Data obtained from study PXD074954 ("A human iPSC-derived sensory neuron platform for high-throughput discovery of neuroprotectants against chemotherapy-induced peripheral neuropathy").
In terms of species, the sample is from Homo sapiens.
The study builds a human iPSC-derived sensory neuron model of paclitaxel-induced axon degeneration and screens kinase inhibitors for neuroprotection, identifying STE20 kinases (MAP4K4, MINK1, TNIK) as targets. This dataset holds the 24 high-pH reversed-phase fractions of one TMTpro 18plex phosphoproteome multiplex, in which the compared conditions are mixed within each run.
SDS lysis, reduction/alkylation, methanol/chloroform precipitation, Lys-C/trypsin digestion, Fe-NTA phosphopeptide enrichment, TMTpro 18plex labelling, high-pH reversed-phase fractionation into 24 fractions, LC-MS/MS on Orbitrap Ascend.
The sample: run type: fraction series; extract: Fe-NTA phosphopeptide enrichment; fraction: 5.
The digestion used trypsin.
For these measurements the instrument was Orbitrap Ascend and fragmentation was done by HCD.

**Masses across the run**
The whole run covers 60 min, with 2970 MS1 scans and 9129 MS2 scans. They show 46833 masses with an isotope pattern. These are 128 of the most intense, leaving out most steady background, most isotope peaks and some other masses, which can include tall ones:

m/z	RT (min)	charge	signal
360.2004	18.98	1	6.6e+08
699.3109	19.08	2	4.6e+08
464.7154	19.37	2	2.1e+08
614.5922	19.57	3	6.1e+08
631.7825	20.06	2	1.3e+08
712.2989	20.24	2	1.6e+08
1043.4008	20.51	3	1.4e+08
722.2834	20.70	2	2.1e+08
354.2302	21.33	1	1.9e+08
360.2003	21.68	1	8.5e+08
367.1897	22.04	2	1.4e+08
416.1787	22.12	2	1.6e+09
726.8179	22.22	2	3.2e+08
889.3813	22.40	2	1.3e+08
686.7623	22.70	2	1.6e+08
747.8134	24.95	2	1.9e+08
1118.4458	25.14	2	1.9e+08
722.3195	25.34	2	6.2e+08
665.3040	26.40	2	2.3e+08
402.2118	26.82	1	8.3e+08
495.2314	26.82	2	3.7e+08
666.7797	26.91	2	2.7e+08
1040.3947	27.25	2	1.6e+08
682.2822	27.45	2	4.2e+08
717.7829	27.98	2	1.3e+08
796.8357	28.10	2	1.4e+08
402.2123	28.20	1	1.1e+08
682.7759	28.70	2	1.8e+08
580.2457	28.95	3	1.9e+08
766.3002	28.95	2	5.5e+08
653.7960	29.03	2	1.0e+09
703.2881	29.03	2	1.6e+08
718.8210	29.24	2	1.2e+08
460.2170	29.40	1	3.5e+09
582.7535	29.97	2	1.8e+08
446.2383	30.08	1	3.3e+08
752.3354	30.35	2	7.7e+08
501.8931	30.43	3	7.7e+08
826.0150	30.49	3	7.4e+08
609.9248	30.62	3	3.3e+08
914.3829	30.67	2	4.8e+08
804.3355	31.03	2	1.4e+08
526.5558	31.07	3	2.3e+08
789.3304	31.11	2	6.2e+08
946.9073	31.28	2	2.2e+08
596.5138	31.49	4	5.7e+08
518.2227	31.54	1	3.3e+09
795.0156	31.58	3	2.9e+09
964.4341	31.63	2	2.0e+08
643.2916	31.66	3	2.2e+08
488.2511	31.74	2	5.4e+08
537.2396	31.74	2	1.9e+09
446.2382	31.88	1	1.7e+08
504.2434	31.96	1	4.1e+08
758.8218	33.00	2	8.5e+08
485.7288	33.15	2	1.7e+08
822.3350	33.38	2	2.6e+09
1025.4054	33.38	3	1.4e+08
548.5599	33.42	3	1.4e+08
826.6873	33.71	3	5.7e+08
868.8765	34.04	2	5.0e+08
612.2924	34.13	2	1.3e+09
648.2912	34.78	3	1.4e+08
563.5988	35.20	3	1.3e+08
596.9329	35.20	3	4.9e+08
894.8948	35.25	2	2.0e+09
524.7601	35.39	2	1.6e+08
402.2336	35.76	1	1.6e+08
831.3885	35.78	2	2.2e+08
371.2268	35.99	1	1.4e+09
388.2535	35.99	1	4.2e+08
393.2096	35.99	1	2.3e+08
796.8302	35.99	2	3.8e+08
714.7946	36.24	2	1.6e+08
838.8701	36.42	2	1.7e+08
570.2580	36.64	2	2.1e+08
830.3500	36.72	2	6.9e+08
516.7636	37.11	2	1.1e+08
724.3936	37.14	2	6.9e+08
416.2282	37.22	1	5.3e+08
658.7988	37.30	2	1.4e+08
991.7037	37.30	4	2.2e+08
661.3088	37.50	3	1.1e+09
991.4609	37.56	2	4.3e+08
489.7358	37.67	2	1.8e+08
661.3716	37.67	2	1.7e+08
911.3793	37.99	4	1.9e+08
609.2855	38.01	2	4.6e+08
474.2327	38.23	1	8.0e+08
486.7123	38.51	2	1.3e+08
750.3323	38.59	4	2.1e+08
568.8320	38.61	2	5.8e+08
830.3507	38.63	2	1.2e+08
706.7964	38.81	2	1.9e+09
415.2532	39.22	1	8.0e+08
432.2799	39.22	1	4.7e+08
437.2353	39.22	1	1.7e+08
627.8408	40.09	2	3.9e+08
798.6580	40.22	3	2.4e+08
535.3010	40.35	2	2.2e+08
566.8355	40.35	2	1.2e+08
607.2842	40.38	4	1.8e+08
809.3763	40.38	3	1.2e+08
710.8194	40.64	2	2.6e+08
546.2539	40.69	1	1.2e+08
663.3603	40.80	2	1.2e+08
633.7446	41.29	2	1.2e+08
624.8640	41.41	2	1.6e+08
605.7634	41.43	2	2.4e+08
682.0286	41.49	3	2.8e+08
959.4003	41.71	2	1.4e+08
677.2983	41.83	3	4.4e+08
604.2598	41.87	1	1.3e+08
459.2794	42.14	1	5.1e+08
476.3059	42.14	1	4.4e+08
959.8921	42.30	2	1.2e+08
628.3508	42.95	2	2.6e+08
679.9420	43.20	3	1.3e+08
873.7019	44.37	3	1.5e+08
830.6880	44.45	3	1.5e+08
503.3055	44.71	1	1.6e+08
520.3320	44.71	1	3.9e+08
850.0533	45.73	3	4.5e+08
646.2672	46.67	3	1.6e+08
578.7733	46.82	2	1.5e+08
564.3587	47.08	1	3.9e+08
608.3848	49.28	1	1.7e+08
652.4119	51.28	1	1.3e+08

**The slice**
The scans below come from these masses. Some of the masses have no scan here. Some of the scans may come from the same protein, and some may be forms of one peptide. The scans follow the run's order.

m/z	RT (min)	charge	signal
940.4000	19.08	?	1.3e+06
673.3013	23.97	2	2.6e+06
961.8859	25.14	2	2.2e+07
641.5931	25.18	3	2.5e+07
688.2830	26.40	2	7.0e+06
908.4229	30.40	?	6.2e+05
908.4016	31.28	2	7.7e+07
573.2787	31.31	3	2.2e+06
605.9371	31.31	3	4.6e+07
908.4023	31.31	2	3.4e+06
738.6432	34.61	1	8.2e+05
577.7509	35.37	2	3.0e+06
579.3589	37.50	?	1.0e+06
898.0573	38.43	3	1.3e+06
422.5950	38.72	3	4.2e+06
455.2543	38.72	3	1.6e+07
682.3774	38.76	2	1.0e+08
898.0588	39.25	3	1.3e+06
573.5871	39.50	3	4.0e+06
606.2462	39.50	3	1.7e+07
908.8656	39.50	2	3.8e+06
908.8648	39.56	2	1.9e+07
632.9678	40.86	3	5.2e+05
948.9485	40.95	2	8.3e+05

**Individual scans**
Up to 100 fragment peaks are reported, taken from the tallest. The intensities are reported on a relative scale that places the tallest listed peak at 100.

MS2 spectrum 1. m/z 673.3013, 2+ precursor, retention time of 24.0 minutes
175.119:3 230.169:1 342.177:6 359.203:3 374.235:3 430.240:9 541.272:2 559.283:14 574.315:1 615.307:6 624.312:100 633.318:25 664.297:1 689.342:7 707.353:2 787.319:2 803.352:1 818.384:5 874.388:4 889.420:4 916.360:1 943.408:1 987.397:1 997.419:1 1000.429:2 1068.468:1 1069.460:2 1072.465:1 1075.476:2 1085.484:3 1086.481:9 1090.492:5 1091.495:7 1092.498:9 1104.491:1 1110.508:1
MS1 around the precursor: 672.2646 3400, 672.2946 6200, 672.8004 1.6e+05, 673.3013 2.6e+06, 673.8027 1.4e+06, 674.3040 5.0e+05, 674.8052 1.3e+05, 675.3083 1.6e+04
Sequence: [TMTpro]-S[Phospho]AEDEAPSR 99%
Fragment matches: 175.119 y1, 359.203 y3, 430.240 y4, 559.283 y5, 803.352 y7, 874.388 y8, 787.319 b4, 916.360 b5, 987.397 b6, 342.177 y3-NH3, 541.272 y5-H2O, 574.315 b3-H3PO4, 689.342 b4-H3PO4, 818.384 b5-H3PO4, 889.420 b6-H3PO4, 624.312 precursor-H3PO4++, 664.297 precursor-H2O++

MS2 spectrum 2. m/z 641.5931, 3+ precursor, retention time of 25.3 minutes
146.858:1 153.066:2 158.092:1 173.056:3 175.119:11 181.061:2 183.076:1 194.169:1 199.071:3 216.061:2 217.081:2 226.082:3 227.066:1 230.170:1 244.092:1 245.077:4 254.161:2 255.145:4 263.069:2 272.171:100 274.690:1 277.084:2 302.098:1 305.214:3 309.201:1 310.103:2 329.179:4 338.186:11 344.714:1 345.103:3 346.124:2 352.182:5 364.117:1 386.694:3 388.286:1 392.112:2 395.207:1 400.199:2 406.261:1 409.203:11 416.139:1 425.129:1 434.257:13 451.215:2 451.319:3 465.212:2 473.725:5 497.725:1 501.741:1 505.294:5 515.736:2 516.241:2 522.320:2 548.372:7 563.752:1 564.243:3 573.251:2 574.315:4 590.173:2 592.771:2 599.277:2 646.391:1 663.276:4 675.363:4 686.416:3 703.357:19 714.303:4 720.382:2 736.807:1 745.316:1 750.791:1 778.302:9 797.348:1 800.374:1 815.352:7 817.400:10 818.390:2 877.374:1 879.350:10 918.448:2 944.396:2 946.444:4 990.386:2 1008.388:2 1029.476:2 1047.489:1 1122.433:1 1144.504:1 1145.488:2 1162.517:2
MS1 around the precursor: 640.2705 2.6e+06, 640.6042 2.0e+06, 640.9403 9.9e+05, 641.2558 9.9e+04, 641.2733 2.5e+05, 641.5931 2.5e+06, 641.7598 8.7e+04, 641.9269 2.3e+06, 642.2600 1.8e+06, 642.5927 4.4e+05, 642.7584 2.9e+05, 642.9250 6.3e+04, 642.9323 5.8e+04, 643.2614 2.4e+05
Sequence: [TMTpro]-EAS[Phospho]ENETDM[Oxidation]EDPR 99%
Fragment matches: 175.119 y1, 272.171 y2, 516.241 y4, 663.276 y5, 778.302 y6, 879.350 y7, 1008.388 y8, 1122.433 y9, 434.257 b1, 505.294 b2, 158.092 y1-NH3, 254.161 y2-H2O, 255.145 y2-NH3, 599.277 y5-CH4SO, 714.303 y6-CH4SO, 815.352 y7-CH4SO, 944.396 y8-CH4SO, 990.386 y8-H2O, 574.315 b3-H3PO4, 703.357 b4-H3PO4, 817.400 b5-H3PO4, 946.444 b6-H3PO4, 1047.489 b7-H3PO4, 1162.517 b8-H3PO4, 406.261 a1, 199.071 internal-TD-H2O, 217.081 internal-TD, 226.082 internal-EN-H2O, 227.066 internal-ED-H2O, 244.092 internal-EN, 245.077 internal-ED, 263.069 internal-DM[Oxidation], 277.084 internal-M[Oxidation]E, 346.124 internal-ETD, 364.117 internal-TDM[Oxidation], 392.112 internal-DM[Oxidation]E, 305.214 intact tag

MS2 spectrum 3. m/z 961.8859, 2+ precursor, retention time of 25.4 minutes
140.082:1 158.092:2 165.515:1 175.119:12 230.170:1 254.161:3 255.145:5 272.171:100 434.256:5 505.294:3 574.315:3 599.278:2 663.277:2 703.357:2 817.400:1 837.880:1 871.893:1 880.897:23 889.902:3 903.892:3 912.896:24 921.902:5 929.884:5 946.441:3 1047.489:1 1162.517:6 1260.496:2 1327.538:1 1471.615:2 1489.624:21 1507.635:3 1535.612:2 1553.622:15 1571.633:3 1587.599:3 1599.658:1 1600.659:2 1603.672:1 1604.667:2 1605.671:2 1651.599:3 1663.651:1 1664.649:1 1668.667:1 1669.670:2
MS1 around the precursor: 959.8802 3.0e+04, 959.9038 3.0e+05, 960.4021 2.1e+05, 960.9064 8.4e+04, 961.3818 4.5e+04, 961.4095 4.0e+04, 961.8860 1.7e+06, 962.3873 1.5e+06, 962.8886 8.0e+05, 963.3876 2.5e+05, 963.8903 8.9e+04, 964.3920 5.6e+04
Same neutral mass as scan 2, in a different charge state and at about the same time. The peaks in common include that scan's b1, b2, y1, y2 and y5.
Sequence: [TMTpro]-EAS[Phospho]ENETDM[Oxidation]EDPR 98%
Fragment matches: 175.119 y1, 272.171 y2, 663.277 y5, 434.256 b1, 505.294 b2, 1260.496 b8, 1651.599 b11, 158.092 y1-NH3, 254.161 y2-H2O, 255.145 y2-NH3, 599.278 y5-CH4SO, 574.315 b3-H3PO4, 703.357 b4-H3PO4, 817.400 b5-H3PO4, 946.441 b6-H3PO4, 1047.489 b7-H3PO4, 1162.517 b8-H3PO4, 1553.622 b11-H3PO4, 1587.599 b11-CH4SO, 912.896 precursor-H3PO4++, 929.884 precursor-CH4SO++

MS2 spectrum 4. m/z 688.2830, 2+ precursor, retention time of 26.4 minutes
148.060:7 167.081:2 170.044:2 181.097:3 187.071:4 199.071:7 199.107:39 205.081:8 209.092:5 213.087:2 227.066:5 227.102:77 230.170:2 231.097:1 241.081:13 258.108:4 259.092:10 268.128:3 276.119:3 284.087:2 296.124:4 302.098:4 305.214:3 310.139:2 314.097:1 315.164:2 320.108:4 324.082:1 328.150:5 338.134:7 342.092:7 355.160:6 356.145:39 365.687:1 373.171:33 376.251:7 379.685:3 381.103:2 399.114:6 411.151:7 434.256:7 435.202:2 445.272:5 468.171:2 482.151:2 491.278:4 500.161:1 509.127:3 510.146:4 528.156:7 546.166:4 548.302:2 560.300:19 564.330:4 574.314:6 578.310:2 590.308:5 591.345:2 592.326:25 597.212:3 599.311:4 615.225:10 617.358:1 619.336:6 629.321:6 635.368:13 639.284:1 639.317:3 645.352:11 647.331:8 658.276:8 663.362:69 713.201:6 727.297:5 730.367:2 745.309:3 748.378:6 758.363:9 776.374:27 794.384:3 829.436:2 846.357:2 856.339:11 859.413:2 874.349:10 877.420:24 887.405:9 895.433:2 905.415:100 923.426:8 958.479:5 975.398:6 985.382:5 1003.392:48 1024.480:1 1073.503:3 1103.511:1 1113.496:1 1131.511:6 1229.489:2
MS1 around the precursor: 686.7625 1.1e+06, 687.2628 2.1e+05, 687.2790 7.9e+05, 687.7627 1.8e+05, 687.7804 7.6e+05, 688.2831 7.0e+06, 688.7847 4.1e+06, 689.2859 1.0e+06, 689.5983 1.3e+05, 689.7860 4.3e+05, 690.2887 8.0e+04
Sequence: no confident match

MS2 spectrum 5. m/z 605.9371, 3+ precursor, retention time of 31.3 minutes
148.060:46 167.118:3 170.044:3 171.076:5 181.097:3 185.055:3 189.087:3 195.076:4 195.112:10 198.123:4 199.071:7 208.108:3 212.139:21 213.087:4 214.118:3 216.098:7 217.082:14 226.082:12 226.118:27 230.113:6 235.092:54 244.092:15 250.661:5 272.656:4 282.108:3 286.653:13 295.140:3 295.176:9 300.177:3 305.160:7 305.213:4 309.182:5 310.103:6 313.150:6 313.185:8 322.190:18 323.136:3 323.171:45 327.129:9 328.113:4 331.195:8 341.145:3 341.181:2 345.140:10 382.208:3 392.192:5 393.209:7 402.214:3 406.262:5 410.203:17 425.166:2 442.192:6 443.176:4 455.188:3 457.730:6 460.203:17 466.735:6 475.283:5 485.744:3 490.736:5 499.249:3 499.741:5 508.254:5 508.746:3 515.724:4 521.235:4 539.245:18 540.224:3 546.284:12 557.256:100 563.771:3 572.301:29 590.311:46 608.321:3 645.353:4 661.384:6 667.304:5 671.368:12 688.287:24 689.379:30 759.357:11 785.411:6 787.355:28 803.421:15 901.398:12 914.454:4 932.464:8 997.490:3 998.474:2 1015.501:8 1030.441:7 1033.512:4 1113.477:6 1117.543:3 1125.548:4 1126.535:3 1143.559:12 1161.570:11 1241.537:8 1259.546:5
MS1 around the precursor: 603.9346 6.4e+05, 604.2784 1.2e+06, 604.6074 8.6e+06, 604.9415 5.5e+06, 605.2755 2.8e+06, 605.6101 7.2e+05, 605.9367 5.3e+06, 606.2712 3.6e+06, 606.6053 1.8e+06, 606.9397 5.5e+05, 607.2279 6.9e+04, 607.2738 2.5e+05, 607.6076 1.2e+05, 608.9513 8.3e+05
Sequence: [TMTpro]-TS[Phospho]DVNETQPPQSE 99%
Fragment matches: 148.060 y1, 235.092 y2, 460.203 y4, 557.256 y5, 406.262 b1, 688.287 b3, 787.355 b4, 901.398 b5, 1030.441 b6, 1259.546 b8, 217.082 y2-H2O, 345.140 y3-H2O, 442.192 y4-H2O, 443.176 y4-NH3, 539.245 y5-H2O, 540.224 y5-NH3, 667.304 y6-H2O, 475.283 b2-H3PO4, 590.311 b3-H3PO4, 689.379 b4-H3PO4, 803.421 b5-H3PO4, 932.464 b6-H3PO4, 1033.512 b7-H3PO4, 1113.477 b7-H2O, 1161.570 b8-H3PO4, 1241.537 b8-H2O, 759.357 a4, 167.118 internal-PP-CO, 195.112 internal-PP, 198.123 internal-QP-CO, 214.118 internal-VN, 216.098 internal-QS, 226.082 internal-NE-H2O, 226.118 internal-QP, 230.113 internal-TQ, 244.092 internal-NE, 295.140 internal-PQS-H2O, 313.150 internal-PQS, 323.171 internal-QPP, 410.203 internal-PPQS, 305.213 intact tag

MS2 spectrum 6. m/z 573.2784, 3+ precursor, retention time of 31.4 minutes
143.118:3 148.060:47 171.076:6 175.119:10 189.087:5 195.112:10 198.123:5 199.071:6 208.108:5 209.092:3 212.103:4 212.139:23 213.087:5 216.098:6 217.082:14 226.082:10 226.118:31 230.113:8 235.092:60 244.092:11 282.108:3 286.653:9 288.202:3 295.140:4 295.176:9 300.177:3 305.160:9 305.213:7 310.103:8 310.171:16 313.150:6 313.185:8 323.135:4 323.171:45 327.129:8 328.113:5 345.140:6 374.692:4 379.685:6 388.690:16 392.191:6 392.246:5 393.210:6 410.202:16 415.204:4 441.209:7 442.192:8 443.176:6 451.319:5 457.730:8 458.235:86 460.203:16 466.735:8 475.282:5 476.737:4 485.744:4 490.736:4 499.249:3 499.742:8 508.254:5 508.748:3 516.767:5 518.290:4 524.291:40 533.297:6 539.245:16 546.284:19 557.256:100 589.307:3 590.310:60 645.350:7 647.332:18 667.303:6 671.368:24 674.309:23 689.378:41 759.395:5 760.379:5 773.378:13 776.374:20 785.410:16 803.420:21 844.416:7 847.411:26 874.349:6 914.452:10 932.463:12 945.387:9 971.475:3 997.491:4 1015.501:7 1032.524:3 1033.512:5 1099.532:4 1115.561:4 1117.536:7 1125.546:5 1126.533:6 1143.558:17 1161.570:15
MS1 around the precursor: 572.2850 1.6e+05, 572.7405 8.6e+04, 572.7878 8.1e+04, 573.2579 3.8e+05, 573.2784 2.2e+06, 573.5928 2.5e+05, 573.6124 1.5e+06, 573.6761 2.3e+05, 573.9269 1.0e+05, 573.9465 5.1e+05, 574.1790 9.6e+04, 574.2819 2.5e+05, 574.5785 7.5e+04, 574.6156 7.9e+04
Against scan 5, this peptide measures about 97.98 Da lighter. Shared peaks include that scan's y1, y2, y4 and y5. Shifted by that mass: scan 5's b3 to 590.310, b4 to 689.378, b5 to 803.420, b6 to 932.463, b8 to 1161.570.
Sequence: [TMTpro]-TS[Dehydrated]DVNETQPPQSE 55%; [TMTpro]-T[Dehydrated]SDVNETQPPQSE 30%
Same sequence; the site is what is uncertain.
Fragment matches, assuming the first: 148.060 y1, 235.092 y2, 460.203 y4, 557.256 y5, 475.282 b2, 590.310 b3, 689.378 b4, 803.420 b5, 932.463 b6, 1033.512 b7, 1161.570 b8, 217.082 y2-H2O, 345.140 y3-H2O, 442.192 y4-H2O, 443.176 y4-NH3, 539.245 y5-H2O, 667.303 y6-H2O, 671.368 b4-H2O, 785.410 b5-H2O, 914.452 b6-H2O, 1015.501 b7-H2O, 1143.558 b8-H2O, 195.112 internal-PP, 198.123 internal-QP-CO, 212.103 internal-TQ-H2O, 216.098 internal-QS, 226.082 internal-NE-H2O, 226.118 internal-QP, 230.113 internal-TQ, 244.092 internal-NE, 295.140 internal-PQS-H2O, 313.150 internal-PQS, 323.171 internal-QPP, 410.202 internal-PPQS, 305.213 intact tag

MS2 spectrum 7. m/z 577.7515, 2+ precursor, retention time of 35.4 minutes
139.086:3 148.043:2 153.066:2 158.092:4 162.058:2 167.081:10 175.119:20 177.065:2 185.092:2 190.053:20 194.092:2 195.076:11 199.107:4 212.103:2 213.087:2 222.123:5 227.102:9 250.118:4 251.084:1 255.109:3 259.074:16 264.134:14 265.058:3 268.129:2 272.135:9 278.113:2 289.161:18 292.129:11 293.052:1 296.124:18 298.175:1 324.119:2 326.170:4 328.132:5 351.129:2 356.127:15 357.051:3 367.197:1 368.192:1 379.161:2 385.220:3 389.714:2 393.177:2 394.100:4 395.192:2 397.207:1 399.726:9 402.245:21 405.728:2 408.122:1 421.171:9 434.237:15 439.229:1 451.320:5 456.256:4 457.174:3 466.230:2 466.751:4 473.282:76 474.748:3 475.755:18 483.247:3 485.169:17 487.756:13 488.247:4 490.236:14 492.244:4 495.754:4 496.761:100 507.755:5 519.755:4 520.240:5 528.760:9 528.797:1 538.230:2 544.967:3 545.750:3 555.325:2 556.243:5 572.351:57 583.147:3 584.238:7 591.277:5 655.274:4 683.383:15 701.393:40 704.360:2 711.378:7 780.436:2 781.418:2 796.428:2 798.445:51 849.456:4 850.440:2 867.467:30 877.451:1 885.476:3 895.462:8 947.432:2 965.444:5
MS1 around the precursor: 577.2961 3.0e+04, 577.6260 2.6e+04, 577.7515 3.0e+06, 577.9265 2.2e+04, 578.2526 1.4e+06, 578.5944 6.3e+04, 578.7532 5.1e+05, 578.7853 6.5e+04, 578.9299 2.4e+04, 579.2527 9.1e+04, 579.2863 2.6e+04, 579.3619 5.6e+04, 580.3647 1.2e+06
Sequence: [Acetyl]-M[Oxidation]S[Phospho]PEVALNR 99%
Fragment matches: 175.119 y1, 289.161 y2, 402.245 y3, 473.282 y4, 572.351 y5, 701.393 y6, 798.445 y7, 399.726 y7++, 965.444 y8, 190.053 b1, 357.051 b2, 583.147 b4, 158.092 y1-NH3, 272.135 y2-NH3, 385.220 y3-NH3, 456.256 y4-NH3, 555.325 y5-NH3, 683.383 y6-H2O, 780.436 y7-H2O, 781.418 y7-NH3, 867.467 y8-H3PO4, 947.432 y8-H2O, 434.237 y8-H3PO4++, 259.074 b2-H3PO4, 293.052 b2-CH4SO, 356.127 b3-H3PO4, 485.169 b4-H3PO4, 584.238 b5-H3PO4, 655.274 b6-H3PO4, 162.058 a1, 528.760 precursor-H3PO4++, 545.750 precursor-CH4SO++, 199.107 internal-PE-CO, 227.102 internal-PE, 265.058 internal-S[Phospho]P, 326.170 internal-PEV, 394.100 internal-S[Phospho]PE, 397.207 internal-PEVA

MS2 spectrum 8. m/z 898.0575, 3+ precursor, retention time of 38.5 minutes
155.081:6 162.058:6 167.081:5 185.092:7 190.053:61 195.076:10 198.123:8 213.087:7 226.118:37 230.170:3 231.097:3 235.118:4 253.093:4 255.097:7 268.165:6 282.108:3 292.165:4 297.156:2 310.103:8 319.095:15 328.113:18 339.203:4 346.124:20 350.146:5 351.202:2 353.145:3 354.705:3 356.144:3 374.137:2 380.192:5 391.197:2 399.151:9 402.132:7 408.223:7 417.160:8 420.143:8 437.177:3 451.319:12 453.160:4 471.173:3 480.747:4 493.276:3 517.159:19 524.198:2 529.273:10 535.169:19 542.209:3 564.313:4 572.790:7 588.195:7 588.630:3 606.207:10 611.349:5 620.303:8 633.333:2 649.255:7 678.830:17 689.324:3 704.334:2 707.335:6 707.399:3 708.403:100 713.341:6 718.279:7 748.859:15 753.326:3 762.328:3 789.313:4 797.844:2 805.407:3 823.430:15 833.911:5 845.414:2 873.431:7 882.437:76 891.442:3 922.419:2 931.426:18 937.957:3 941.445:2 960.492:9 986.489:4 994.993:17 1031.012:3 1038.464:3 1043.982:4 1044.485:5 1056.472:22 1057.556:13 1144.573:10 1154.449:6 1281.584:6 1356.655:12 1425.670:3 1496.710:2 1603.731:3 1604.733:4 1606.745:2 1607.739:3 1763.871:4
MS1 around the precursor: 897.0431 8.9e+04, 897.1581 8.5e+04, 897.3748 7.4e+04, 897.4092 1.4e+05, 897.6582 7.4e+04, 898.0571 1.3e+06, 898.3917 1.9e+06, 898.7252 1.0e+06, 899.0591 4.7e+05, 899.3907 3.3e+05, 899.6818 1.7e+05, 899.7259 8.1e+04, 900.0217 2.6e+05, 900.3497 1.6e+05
Sequence: [Acetyl]-M[Oxidation]ETDAPQPGLAS[Phospho]PDSPHDPC[Carbamidomethyl]K[TMTpro] 99%
Fragment matches: 451.319 y1, 611.349 y2, 708.403 y3, 354.705 y3++, 823.430 y4, 960.492 y5, 480.747 y5++, 529.273 y6++, 1144.573 y7, 572.790 y7++, 1356.655 y9, 678.830 y9++, 762.328 y10++, 797.844 y11++, 931.426 y14++, 1043.982 y16++, 190.053 b1, 319.095 b2, 420.143 b3, 535.169 b4, 606.207 b5, 1425.670 y10-H3PO4, 713.341 y10-H3PO4++, 753.326 y10-H2O++, 1496.710 y11-H3PO4, 748.859 y11-H3PO4++, 833.911 y13-H3PO4++, 1763.871 y14-H3PO4, 882.437 y14-H3PO4++, 922.419 y14-H2O++, 994.993 y16-H3PO4++, 255.097 b2-CH4SO, 356.144 b3-CH4SO, 402.132 b3-H2O, 471.173 b4-CH4SO, 517.159 b4-H2O, 542.209 b5-CH4SO, 588.195 b5-H2O, 162.058 a1, 155.081 internal-PG, 167.081 internal-SP-H2O, 185.092 internal-SP, 198.123 internal-PQ-CO, 213.087 internal-PD, 226.118 internal-PQ, 231.097 internal-ET, 235.118 internal-PH, 253.093 internal-HD, 268.165 internal-PGL, 297.156 internal-APQ, 328.113 internal-ETD-H2O, 339.203 internal-PGLA, 346.124 internal-ETD, 350.146 internal-PHD, 380.192 internal-PQPG, 417.160 internal-ETDA, 437.177 internal-DSPH, 493.276 internal-PQPGL, 564.313 internal-PQPGLA, 649.255 internal-PDSPHD, 1044.485 y16++ isotope

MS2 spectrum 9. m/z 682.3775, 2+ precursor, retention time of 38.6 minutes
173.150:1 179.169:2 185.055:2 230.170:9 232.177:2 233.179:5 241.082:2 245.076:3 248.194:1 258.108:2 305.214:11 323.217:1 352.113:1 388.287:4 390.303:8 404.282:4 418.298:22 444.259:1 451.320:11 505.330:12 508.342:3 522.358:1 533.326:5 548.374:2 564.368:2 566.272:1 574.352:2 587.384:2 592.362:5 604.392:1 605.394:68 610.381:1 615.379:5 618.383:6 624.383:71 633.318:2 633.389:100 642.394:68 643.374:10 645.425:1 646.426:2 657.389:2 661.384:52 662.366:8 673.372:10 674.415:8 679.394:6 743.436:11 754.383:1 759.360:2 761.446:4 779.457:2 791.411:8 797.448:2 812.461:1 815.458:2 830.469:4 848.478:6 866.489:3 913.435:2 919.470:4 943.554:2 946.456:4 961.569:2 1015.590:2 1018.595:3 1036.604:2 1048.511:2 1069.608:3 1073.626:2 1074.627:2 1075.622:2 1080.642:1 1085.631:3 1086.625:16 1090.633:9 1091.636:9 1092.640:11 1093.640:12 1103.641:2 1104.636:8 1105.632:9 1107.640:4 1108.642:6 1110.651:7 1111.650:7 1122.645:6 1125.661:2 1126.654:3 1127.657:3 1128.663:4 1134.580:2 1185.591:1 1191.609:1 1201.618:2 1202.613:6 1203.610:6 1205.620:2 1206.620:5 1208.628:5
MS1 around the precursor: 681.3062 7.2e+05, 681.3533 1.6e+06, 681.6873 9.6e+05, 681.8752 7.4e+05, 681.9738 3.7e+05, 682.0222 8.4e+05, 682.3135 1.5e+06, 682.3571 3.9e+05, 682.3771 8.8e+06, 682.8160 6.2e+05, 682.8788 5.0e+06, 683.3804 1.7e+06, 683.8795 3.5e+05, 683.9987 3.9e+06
Sequence: [TMTpro]-LSSS[Phospho]PGK[TMTpro] 99%
Fragment matches: 451.320 y1, 508.342 y2, 605.394 y3, 946.456 y6, 418.298 b1, 505.330 b2, 592.362 b3, 759.360 b4, 913.435 b6, 587.384 y3-H2O, 674.415 y4-H3PO4, 754.383 y4-H2O, 761.446 y5-H3PO4, 848.478 y6-H3PO4, 574.352 b3-H2O, 661.384 b4-H3PO4, 815.458 b6-H3PO4, 390.303 a1, 564.368 a3, 633.389 precursor-H3PO4++, 673.372 precursor-H2O++, 305.214 intact tag

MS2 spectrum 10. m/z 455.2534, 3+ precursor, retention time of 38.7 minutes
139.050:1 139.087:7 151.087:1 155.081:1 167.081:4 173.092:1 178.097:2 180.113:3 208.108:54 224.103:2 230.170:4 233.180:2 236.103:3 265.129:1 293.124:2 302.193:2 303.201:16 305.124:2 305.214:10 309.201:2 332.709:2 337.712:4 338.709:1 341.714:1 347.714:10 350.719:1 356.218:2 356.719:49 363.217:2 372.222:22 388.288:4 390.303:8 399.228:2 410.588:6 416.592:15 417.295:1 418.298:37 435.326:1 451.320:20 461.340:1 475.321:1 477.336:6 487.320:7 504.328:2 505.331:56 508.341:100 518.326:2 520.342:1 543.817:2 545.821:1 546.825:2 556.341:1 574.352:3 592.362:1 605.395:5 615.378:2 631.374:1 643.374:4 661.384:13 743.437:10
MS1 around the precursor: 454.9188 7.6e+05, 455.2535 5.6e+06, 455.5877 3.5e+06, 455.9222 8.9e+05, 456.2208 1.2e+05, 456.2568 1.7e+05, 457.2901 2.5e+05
The same neutral mass as scan 9, in a different charge state and at about the same time. The peaks in common include scan 9's b1, b2, b3, y1, y2 and y3.
Sequence: [TMTpro]-LSSS[Phospho]PGK[TMTpro] 99%
Fragment matches: 451.320 y1, 508.341 y2, 605.395 y3, 303.201 y3++, 418.298 b1, 505.331 b2, 592.362 b3, 337.712 y4-H3PO4++, 487.320 b2-H2O, 574.352 b3-H2O, 661.384 b4-H3PO4, 390.303 a1, 477.336 a2, 155.081 internal-PG, 305.214 intact tag

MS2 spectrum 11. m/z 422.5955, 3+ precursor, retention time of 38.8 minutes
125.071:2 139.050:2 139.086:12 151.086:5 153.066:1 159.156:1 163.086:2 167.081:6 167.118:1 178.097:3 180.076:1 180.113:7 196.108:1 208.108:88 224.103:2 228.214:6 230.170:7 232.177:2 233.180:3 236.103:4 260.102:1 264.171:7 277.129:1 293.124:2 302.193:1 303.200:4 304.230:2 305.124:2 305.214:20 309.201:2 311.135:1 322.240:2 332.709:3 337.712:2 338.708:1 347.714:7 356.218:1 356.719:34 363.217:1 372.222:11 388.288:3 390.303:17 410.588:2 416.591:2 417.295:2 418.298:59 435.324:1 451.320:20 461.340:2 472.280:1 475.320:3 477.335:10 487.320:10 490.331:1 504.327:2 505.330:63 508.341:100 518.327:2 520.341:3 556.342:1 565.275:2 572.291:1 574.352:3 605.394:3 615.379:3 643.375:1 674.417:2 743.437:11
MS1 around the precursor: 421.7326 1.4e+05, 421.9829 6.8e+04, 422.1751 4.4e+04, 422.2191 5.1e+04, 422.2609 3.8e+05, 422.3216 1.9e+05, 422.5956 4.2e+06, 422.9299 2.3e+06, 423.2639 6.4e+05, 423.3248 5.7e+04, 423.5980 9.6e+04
Compared with scan 10, the neutral mass is about 97.97 Da lighter. Recurring here: that scan's b1, b2, y1, y2, y3 and y3++.
Sequence: [TMTpro]-LSS[Dehydrated]SPGK[TMTpro] 55%; [TMTpro]-LSSS[Dehydrated]PGK[TMTpro] 30%
Same sequence; the site is what is uncertain.
Fragment matches, assuming the first: 451.320 y1, 508.341 y2, 605.394 y3, 303.200 y3++, 418.298 b1, 505.330 b2, 574.352 b3, 490.331 y2-H2O, 674.417 y4-H2O, 337.712 y4-H2O++, 743.437 y5-H2O, 372.222 y5-H2O++, 487.320 b2-H2O, 556.342 b3-H2O, 643.375 b4-H2O, 390.303 a1, 477.335 a2, 416.591 precursor-H2O+++, 311.135 internal-S[Dehydrated]SPG, 305.214 intact tag

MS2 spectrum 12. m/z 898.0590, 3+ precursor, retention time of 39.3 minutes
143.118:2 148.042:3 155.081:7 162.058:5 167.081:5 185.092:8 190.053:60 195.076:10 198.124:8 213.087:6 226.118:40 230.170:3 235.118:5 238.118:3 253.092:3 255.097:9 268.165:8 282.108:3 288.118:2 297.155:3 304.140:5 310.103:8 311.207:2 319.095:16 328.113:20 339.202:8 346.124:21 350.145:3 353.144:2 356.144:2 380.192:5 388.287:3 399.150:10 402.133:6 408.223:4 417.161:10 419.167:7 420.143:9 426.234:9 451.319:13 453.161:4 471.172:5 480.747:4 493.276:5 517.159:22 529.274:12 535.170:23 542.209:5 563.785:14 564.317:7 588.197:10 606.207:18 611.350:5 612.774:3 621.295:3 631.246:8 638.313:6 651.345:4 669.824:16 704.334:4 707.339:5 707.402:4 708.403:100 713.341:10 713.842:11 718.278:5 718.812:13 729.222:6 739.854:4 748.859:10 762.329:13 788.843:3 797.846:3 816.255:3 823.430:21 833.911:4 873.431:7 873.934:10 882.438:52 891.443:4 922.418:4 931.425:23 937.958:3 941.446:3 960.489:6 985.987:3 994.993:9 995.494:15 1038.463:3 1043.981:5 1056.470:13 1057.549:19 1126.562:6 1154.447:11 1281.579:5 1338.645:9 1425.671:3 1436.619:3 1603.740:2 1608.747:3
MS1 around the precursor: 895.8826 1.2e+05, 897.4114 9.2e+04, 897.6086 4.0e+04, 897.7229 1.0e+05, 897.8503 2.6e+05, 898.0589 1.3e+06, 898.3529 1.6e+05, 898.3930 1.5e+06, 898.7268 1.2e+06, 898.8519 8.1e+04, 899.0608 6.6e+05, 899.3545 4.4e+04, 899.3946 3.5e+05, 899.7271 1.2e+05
Same precursor as scan 8. A modification may sit on another residue here, which would move the fragments between the two sites. The peaks in common include scan 8's y4, y5, y5++, y6++, y10++, y11++, y14++ and y16++.
Sequence: [Acetyl]-M[Oxidation]ETDAPQPGLASPDS[Phospho]PHDPC[Carbamidomethyl]K[TMTpro] 99%
Fragment matches: 451.319 y1, 611.350 y2, 708.403 y3, 823.430 y4, 960.489 y5, 480.747 y5++, 1057.549 y6, 529.274 y6++, 612.774 y7++, 1436.619 y9, 718.812 y9++, 762.329 y10++, 797.846 y11++, 931.425 y14++, 1043.981 y16++, 190.053 b1, 319.095 b2, 420.143 b3, 535.170 b4, 606.207 b5, 1126.562 y7-H3PO4, 563.785 y7-H3PO4++, 621.295 y8-H3PO4++, 1338.645 y9-H3PO4, 669.824 y9-H3PO4++, 1425.671 y10-H3PO4, 713.341 y10-H3PO4++, 748.859 y11-H3PO4++, 788.843 y11-H2O++, 833.911 y13-H3PO4++, 882.438 y14-H3PO4++, 922.418 y14-H2O++, 994.993 y16-H3PO4++, 255.097 b2-CH4SO, 356.144 b3-CH4SO, 402.133 b3-H2O, 471.172 b4-CH4SO, 517.159 b4-H2O, 542.209 b5-CH4SO, 588.197 b5-H2O, 162.058 a1, 155.081 internal-PG, 167.081 internal-SP-H2O, 185.092 internal-SP, 198.124 internal-PQ-CO, 213.087 internal-PD, 226.118 internal-PQ, 235.118 internal-PH, 253.092 internal-HD, 268.165 internal-PGL, 288.118 internal-TDA, 297.155 internal-APQ, 328.113 internal-ETD-H2O, 339.202 internal-PGLA, 346.124 internal-ETD, 350.145 internal-PHD, 380.192 internal-PQPG, 417.161 internal-ETDA, 426.234 internal-PGLAS, 493.276 internal-PQPGL, 564.317 internal-PQPGLA, 729.222 internal-PDS[Phospho]PHD, 713.842 y10-H3PO4++ isotope, 995.494 y16-H3PO4++ isotope

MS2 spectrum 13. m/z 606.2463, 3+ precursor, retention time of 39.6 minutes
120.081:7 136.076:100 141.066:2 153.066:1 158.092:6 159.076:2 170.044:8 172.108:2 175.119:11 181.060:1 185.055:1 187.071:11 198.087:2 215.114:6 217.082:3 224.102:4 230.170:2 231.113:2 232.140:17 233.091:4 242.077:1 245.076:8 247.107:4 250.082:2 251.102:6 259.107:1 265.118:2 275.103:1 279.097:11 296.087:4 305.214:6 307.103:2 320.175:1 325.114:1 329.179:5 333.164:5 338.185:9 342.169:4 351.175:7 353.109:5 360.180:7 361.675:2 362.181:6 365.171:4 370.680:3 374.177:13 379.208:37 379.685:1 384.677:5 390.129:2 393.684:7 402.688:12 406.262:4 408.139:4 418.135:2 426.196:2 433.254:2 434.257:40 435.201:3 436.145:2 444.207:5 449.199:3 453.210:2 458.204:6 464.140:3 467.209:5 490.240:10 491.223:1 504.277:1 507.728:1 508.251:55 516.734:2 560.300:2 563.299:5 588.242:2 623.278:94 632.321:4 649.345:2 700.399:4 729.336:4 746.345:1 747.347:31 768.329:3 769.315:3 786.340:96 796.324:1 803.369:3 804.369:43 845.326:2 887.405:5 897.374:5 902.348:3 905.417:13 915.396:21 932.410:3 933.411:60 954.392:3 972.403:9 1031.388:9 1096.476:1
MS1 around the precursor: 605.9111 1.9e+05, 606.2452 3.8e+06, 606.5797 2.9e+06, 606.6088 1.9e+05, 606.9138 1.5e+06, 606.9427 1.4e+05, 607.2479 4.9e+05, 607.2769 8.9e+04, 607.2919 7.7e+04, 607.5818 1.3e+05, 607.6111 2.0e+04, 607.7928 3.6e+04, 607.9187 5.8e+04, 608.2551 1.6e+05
Sequence: [TMTpro]-EES[Phospho]DGEYDEFGR 99%
Fragment matches: 175.119 y1, 232.140 y2, 379.208 y3, 508.251 y4, 623.278 y5, 786.340 y6, 972.403 y8, 434.257 b1, 563.299 b2, 845.326 b4, 902.348 b5, 1031.388 b6, 158.092 y1-NH3, 215.114 y2-NH3, 362.181 y3-NH3, 490.240 y4-H2O, 491.223 y4-NH3, 768.329 y6-H2O, 769.315 y6-NH3, 897.374 y7-H2O, 954.392 y8-H2O, 632.321 b3-H3PO4, 747.347 b4-H3PO4, 804.369 b5-H3PO4, 933.411 b6-H3PO4, 1096.476 b7-H3PO4, 406.262 a1, 159.076 internal-GE-CO, 187.071 internal-GE, 217.082 internal-DE-CO, 245.076 internal-DE, 251.102 internal-YD-CO, 279.097 internal-YD, 390.129 internal-EYD-H2O, 408.139 internal-EYD, 120.081 imm(F), 136.076 imm(Y), 305.214 intact tag

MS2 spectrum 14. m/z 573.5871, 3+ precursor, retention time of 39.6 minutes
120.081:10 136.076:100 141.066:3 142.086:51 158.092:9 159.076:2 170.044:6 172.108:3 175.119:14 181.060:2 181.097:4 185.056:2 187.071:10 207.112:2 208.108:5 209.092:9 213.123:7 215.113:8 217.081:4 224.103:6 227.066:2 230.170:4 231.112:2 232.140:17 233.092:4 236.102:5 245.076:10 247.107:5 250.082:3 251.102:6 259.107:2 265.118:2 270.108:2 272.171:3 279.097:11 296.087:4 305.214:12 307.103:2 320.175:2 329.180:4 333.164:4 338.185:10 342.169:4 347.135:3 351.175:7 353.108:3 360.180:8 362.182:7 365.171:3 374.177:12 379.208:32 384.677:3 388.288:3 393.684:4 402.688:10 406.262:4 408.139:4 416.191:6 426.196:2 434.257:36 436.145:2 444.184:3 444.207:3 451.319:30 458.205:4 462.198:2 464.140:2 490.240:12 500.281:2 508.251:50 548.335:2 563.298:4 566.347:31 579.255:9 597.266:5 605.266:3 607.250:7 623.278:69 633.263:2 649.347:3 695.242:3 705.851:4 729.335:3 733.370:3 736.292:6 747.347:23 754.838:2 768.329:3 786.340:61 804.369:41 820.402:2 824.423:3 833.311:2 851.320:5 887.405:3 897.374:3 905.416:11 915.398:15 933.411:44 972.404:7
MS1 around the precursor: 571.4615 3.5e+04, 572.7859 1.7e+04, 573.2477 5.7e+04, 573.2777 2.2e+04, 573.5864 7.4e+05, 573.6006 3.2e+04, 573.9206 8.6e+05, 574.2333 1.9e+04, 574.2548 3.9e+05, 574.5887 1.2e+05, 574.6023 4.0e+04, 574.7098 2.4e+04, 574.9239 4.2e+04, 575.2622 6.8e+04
Relative to scan 13, this peptide measures about 97.98 Da lighter. Recurring here: scan 13's b2, y1, y2, y3, y4, y5, y6 and y8. Moved by the same mass: that scan's b4 to 747.347, b5 to 804.369, b6 to 933.411.
Sequence: [TMTpro]-EES[Dehydrated]DGEYDEFGR 85%; something else 15%
Fragment matches: 175.119 y1, 232.140 y2, 379.208 y3, 508.251 y4, 623.278 y5, 786.340 y6, 972.404 y8, 434.257 b1, 563.298 b2, 747.347 b4, 804.369 b5, 933.411 b6, 158.092 y1-NH3, 215.113 y2-NH3, 362.182 y3-NH3, 490.240 y4-H2O, 605.266 y5-H2O, 768.329 y6-H2O, 897.374 y7-H2O, 729.335 b4-H2O, 406.262 a1, 905.416 a6, 159.076 internal-GE-CO, 185.056 internal-S[Dehydrated]D, 187.071 internal-GE, 217.081 internal-DE-CO, 227.066 internal-DE-H2O, 245.076 internal-DE, 251.102 internal-YD-CO, 279.097 internal-YD, 408.139 internal-EYD, 120.081 imm(F), 136.076 imm(Y), 305.214 intact tag

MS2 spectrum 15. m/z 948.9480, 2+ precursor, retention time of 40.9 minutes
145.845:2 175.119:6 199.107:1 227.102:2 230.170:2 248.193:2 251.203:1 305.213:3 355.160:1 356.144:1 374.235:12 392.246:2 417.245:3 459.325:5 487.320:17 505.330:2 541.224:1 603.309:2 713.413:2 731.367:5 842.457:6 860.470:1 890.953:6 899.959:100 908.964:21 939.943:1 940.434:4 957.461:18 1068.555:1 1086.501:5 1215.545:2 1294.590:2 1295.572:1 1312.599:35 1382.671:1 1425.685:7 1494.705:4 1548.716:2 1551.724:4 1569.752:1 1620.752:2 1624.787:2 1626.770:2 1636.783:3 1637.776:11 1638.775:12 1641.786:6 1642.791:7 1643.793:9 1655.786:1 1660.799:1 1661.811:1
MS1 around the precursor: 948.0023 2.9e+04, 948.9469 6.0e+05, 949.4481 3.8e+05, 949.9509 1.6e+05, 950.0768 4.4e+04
Sequence: [TMTpro]-S[Phospho]IPEEPEQGELER 99%
Fragment matches: 175.119 y1, 417.245 y3, 603.309 y5, 731.367 y6, 957.461 y8, 1086.501 y9, 1215.545 y10, 1312.599 y11, 1425.685 y12, 940.434 b5, 1294.590 b8, 1295.572 y11-NH3, 487.320 b2-H3PO4, 713.413 b4-H3PO4, 842.457 b5-H3PO4, 1068.555 b7-H3PO4, 1382.671 b10-H3PO4, 1624.787 b12-H3PO4, 899.959 precursor-H3PO4++, 939.943 precursor-H2O++, 199.107 internal-PE-CO, 227.102 internal-PE, 355.160 internal-PEQ, 356.144 internal-PEE, 541.224 internal-PEQGE, 305.213 intact tag

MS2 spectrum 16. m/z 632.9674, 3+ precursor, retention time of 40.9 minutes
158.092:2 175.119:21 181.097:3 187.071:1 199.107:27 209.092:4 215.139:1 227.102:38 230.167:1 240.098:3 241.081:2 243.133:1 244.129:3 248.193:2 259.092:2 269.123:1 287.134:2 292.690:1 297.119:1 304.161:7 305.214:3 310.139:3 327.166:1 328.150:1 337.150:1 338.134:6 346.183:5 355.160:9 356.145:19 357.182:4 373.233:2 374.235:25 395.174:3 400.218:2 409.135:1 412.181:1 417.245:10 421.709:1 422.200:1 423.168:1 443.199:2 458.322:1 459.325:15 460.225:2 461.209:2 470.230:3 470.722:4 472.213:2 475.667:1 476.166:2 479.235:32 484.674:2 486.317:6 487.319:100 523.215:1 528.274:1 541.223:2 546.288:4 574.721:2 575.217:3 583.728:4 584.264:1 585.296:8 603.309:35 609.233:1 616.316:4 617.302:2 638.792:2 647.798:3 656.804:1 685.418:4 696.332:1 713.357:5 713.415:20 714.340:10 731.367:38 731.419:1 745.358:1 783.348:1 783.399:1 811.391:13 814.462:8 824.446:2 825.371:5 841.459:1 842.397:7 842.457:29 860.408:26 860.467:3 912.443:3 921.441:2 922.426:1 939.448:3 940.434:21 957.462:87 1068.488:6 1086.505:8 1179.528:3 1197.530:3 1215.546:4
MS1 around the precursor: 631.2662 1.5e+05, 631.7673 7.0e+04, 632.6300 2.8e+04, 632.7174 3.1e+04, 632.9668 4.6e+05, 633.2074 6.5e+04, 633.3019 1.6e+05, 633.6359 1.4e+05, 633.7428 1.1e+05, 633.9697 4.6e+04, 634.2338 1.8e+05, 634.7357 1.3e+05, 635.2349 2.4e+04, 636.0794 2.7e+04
Same neutral mass as scan 15, at another charge and at about the same time. Recurring here: that scan's b5, y1, y3, y5, y6, y8, y9 and y10.
Sequence: [TMTpro]-S[Phospho]IPEEPEQGELER 99%
Fragment matches: 175.119 y1, 304.161 y2, 417.245 y3, 546.288 y4, 603.309 y5, 731.367 y6, 860.408 y7, 957.462 y8, 479.235 y8++, 1086.505 y9, 1215.546 y10, 656.804 y11++, 472.213 b1, 585.296 b2, 811.391 b4, 940.434 b5, 158.092 y1-NH3, 287.134 y2-NH3, 400.218 y3-NH3, 528.274 y4-H2O, 714.340 y6-NH3, 357.182 y6-H2O++, 842.397 y7-H2O, 422.200 y7-NH3++, 939.448 y8-H2O, 470.230 y8-H2O++, 470.722 y8-NH3++, 1068.488 y9-H2O, 1197.530 y10-H2O, 647.798 y11-H2O++, 487.319 b2-H3PO4, 713.415 b4-H3PO4, 842.457 b5-H3PO4, 922.426 b5-H2O, 783.399 a4, 912.443 a5, 187.071 internal-GE, 199.107 internal-PE-CO, 209.092 internal-PE-H2O, 215.139 internal-EL-CO, 227.102 internal-PE, 241.081 internal-EE-H2O, 243.133 internal-EL, 259.092 internal-EE, 337.150 internal-PEQ-H2O, 338.134 internal-PEE-H2O, 355.160 internal-PEQ, 356.145 internal-PEE, 412.181 internal-PEQG, 541.223 internal-PEQGE, 305.214 intact tag

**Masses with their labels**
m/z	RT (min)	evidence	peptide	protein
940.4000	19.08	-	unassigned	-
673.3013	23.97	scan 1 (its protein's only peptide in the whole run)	[TMTpro]-S[Phospho]AEDEAPSR	CCDC57 (rests on one peptide)
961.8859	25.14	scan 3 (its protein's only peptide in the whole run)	[TMTpro]-EAS[Phospho]ENETDM[Oxidation]EDPR	SYNE2 (rests on one peptide)
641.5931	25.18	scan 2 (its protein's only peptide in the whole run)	[TMTpro]-EAS[Phospho]ENETDM[Oxidation]EDPR	SYNE2 (rests on one peptide)
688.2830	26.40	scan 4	unassigned	-
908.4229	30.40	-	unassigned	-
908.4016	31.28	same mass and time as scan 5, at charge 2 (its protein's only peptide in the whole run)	[TMTpro]-TS[Phospho]DVNETQPPQSE	MYH10 (rests on one peptide)
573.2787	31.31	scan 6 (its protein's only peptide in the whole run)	[TMTpro]-TS[Dehydrated]DVNETQPPQSE (site uncertain)	MYH10 (rests on one peptide)
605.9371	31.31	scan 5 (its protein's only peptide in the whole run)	[TMTpro]-TS[Phospho]DVNETQPPQSE	MYH10 (rests on one peptide)
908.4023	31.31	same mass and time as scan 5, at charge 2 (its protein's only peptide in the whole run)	[TMTpro]-TS[Phospho]DVNETQPPQSE	MYH10 (rests on one peptide)
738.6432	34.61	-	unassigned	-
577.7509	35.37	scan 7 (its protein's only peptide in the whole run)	[Acetyl]-M[Oxidation]S[Phospho]PEVALNR	BABAM2 (rests on one peptide)
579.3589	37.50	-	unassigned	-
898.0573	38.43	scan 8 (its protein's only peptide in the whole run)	[Acetyl]-M[Oxidation]ETDAPQPGLAS[Phospho]PDSPHDPC[Carbamidomethyl]K[TMTpro]	MSI1 (rests on one peptide)
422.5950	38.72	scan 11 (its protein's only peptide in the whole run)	[TMTpro]-LSS[Dehydrated]SPGK[TMTpro] (site uncertain)	TNK2 (rests on one peptide)
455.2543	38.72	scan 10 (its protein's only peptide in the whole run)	[TMTpro]-LSSS[Phospho]PGK[TMTpro]	TNK2 (rests on one peptide)
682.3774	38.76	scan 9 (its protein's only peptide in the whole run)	[TMTpro]-LSSS[Phospho]PGK[TMTpro]	TNK2 (rests on one peptide)
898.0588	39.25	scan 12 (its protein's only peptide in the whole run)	[Acetyl]-M[Oxidation]ETDAPQPGLASPDS[Phospho]PHDPC[Carbamidomethyl]K[TMTpro]	MSI1 (rests on one peptide)
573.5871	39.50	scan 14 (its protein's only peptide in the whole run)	[TMTpro]-EES[Dehydrated]DGEYDEFGR	ZRANB2 (rests on one peptide)
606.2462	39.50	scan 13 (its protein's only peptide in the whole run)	[TMTpro]-EES[Phospho]DGEYDEFGR	ZRANB2 (rests on one peptide)
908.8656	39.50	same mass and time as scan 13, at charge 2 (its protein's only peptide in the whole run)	[TMTpro]-EES[Phospho]DGEYDEFGR	ZRANB2 (rests on one peptide)
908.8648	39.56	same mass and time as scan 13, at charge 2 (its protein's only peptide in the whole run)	[TMTpro]-EES[Phospho]DGEYDEFGR	ZRANB2 (rests on one peptide)
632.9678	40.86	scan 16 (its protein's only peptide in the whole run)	[TMTpro]-S[Phospho]IPEEPEQGELER	SPEG (rests on one peptide)
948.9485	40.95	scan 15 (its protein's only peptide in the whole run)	[TMTpro]-S[Phospho]IPEEPEQGELER	SPEG (rests on one peptide)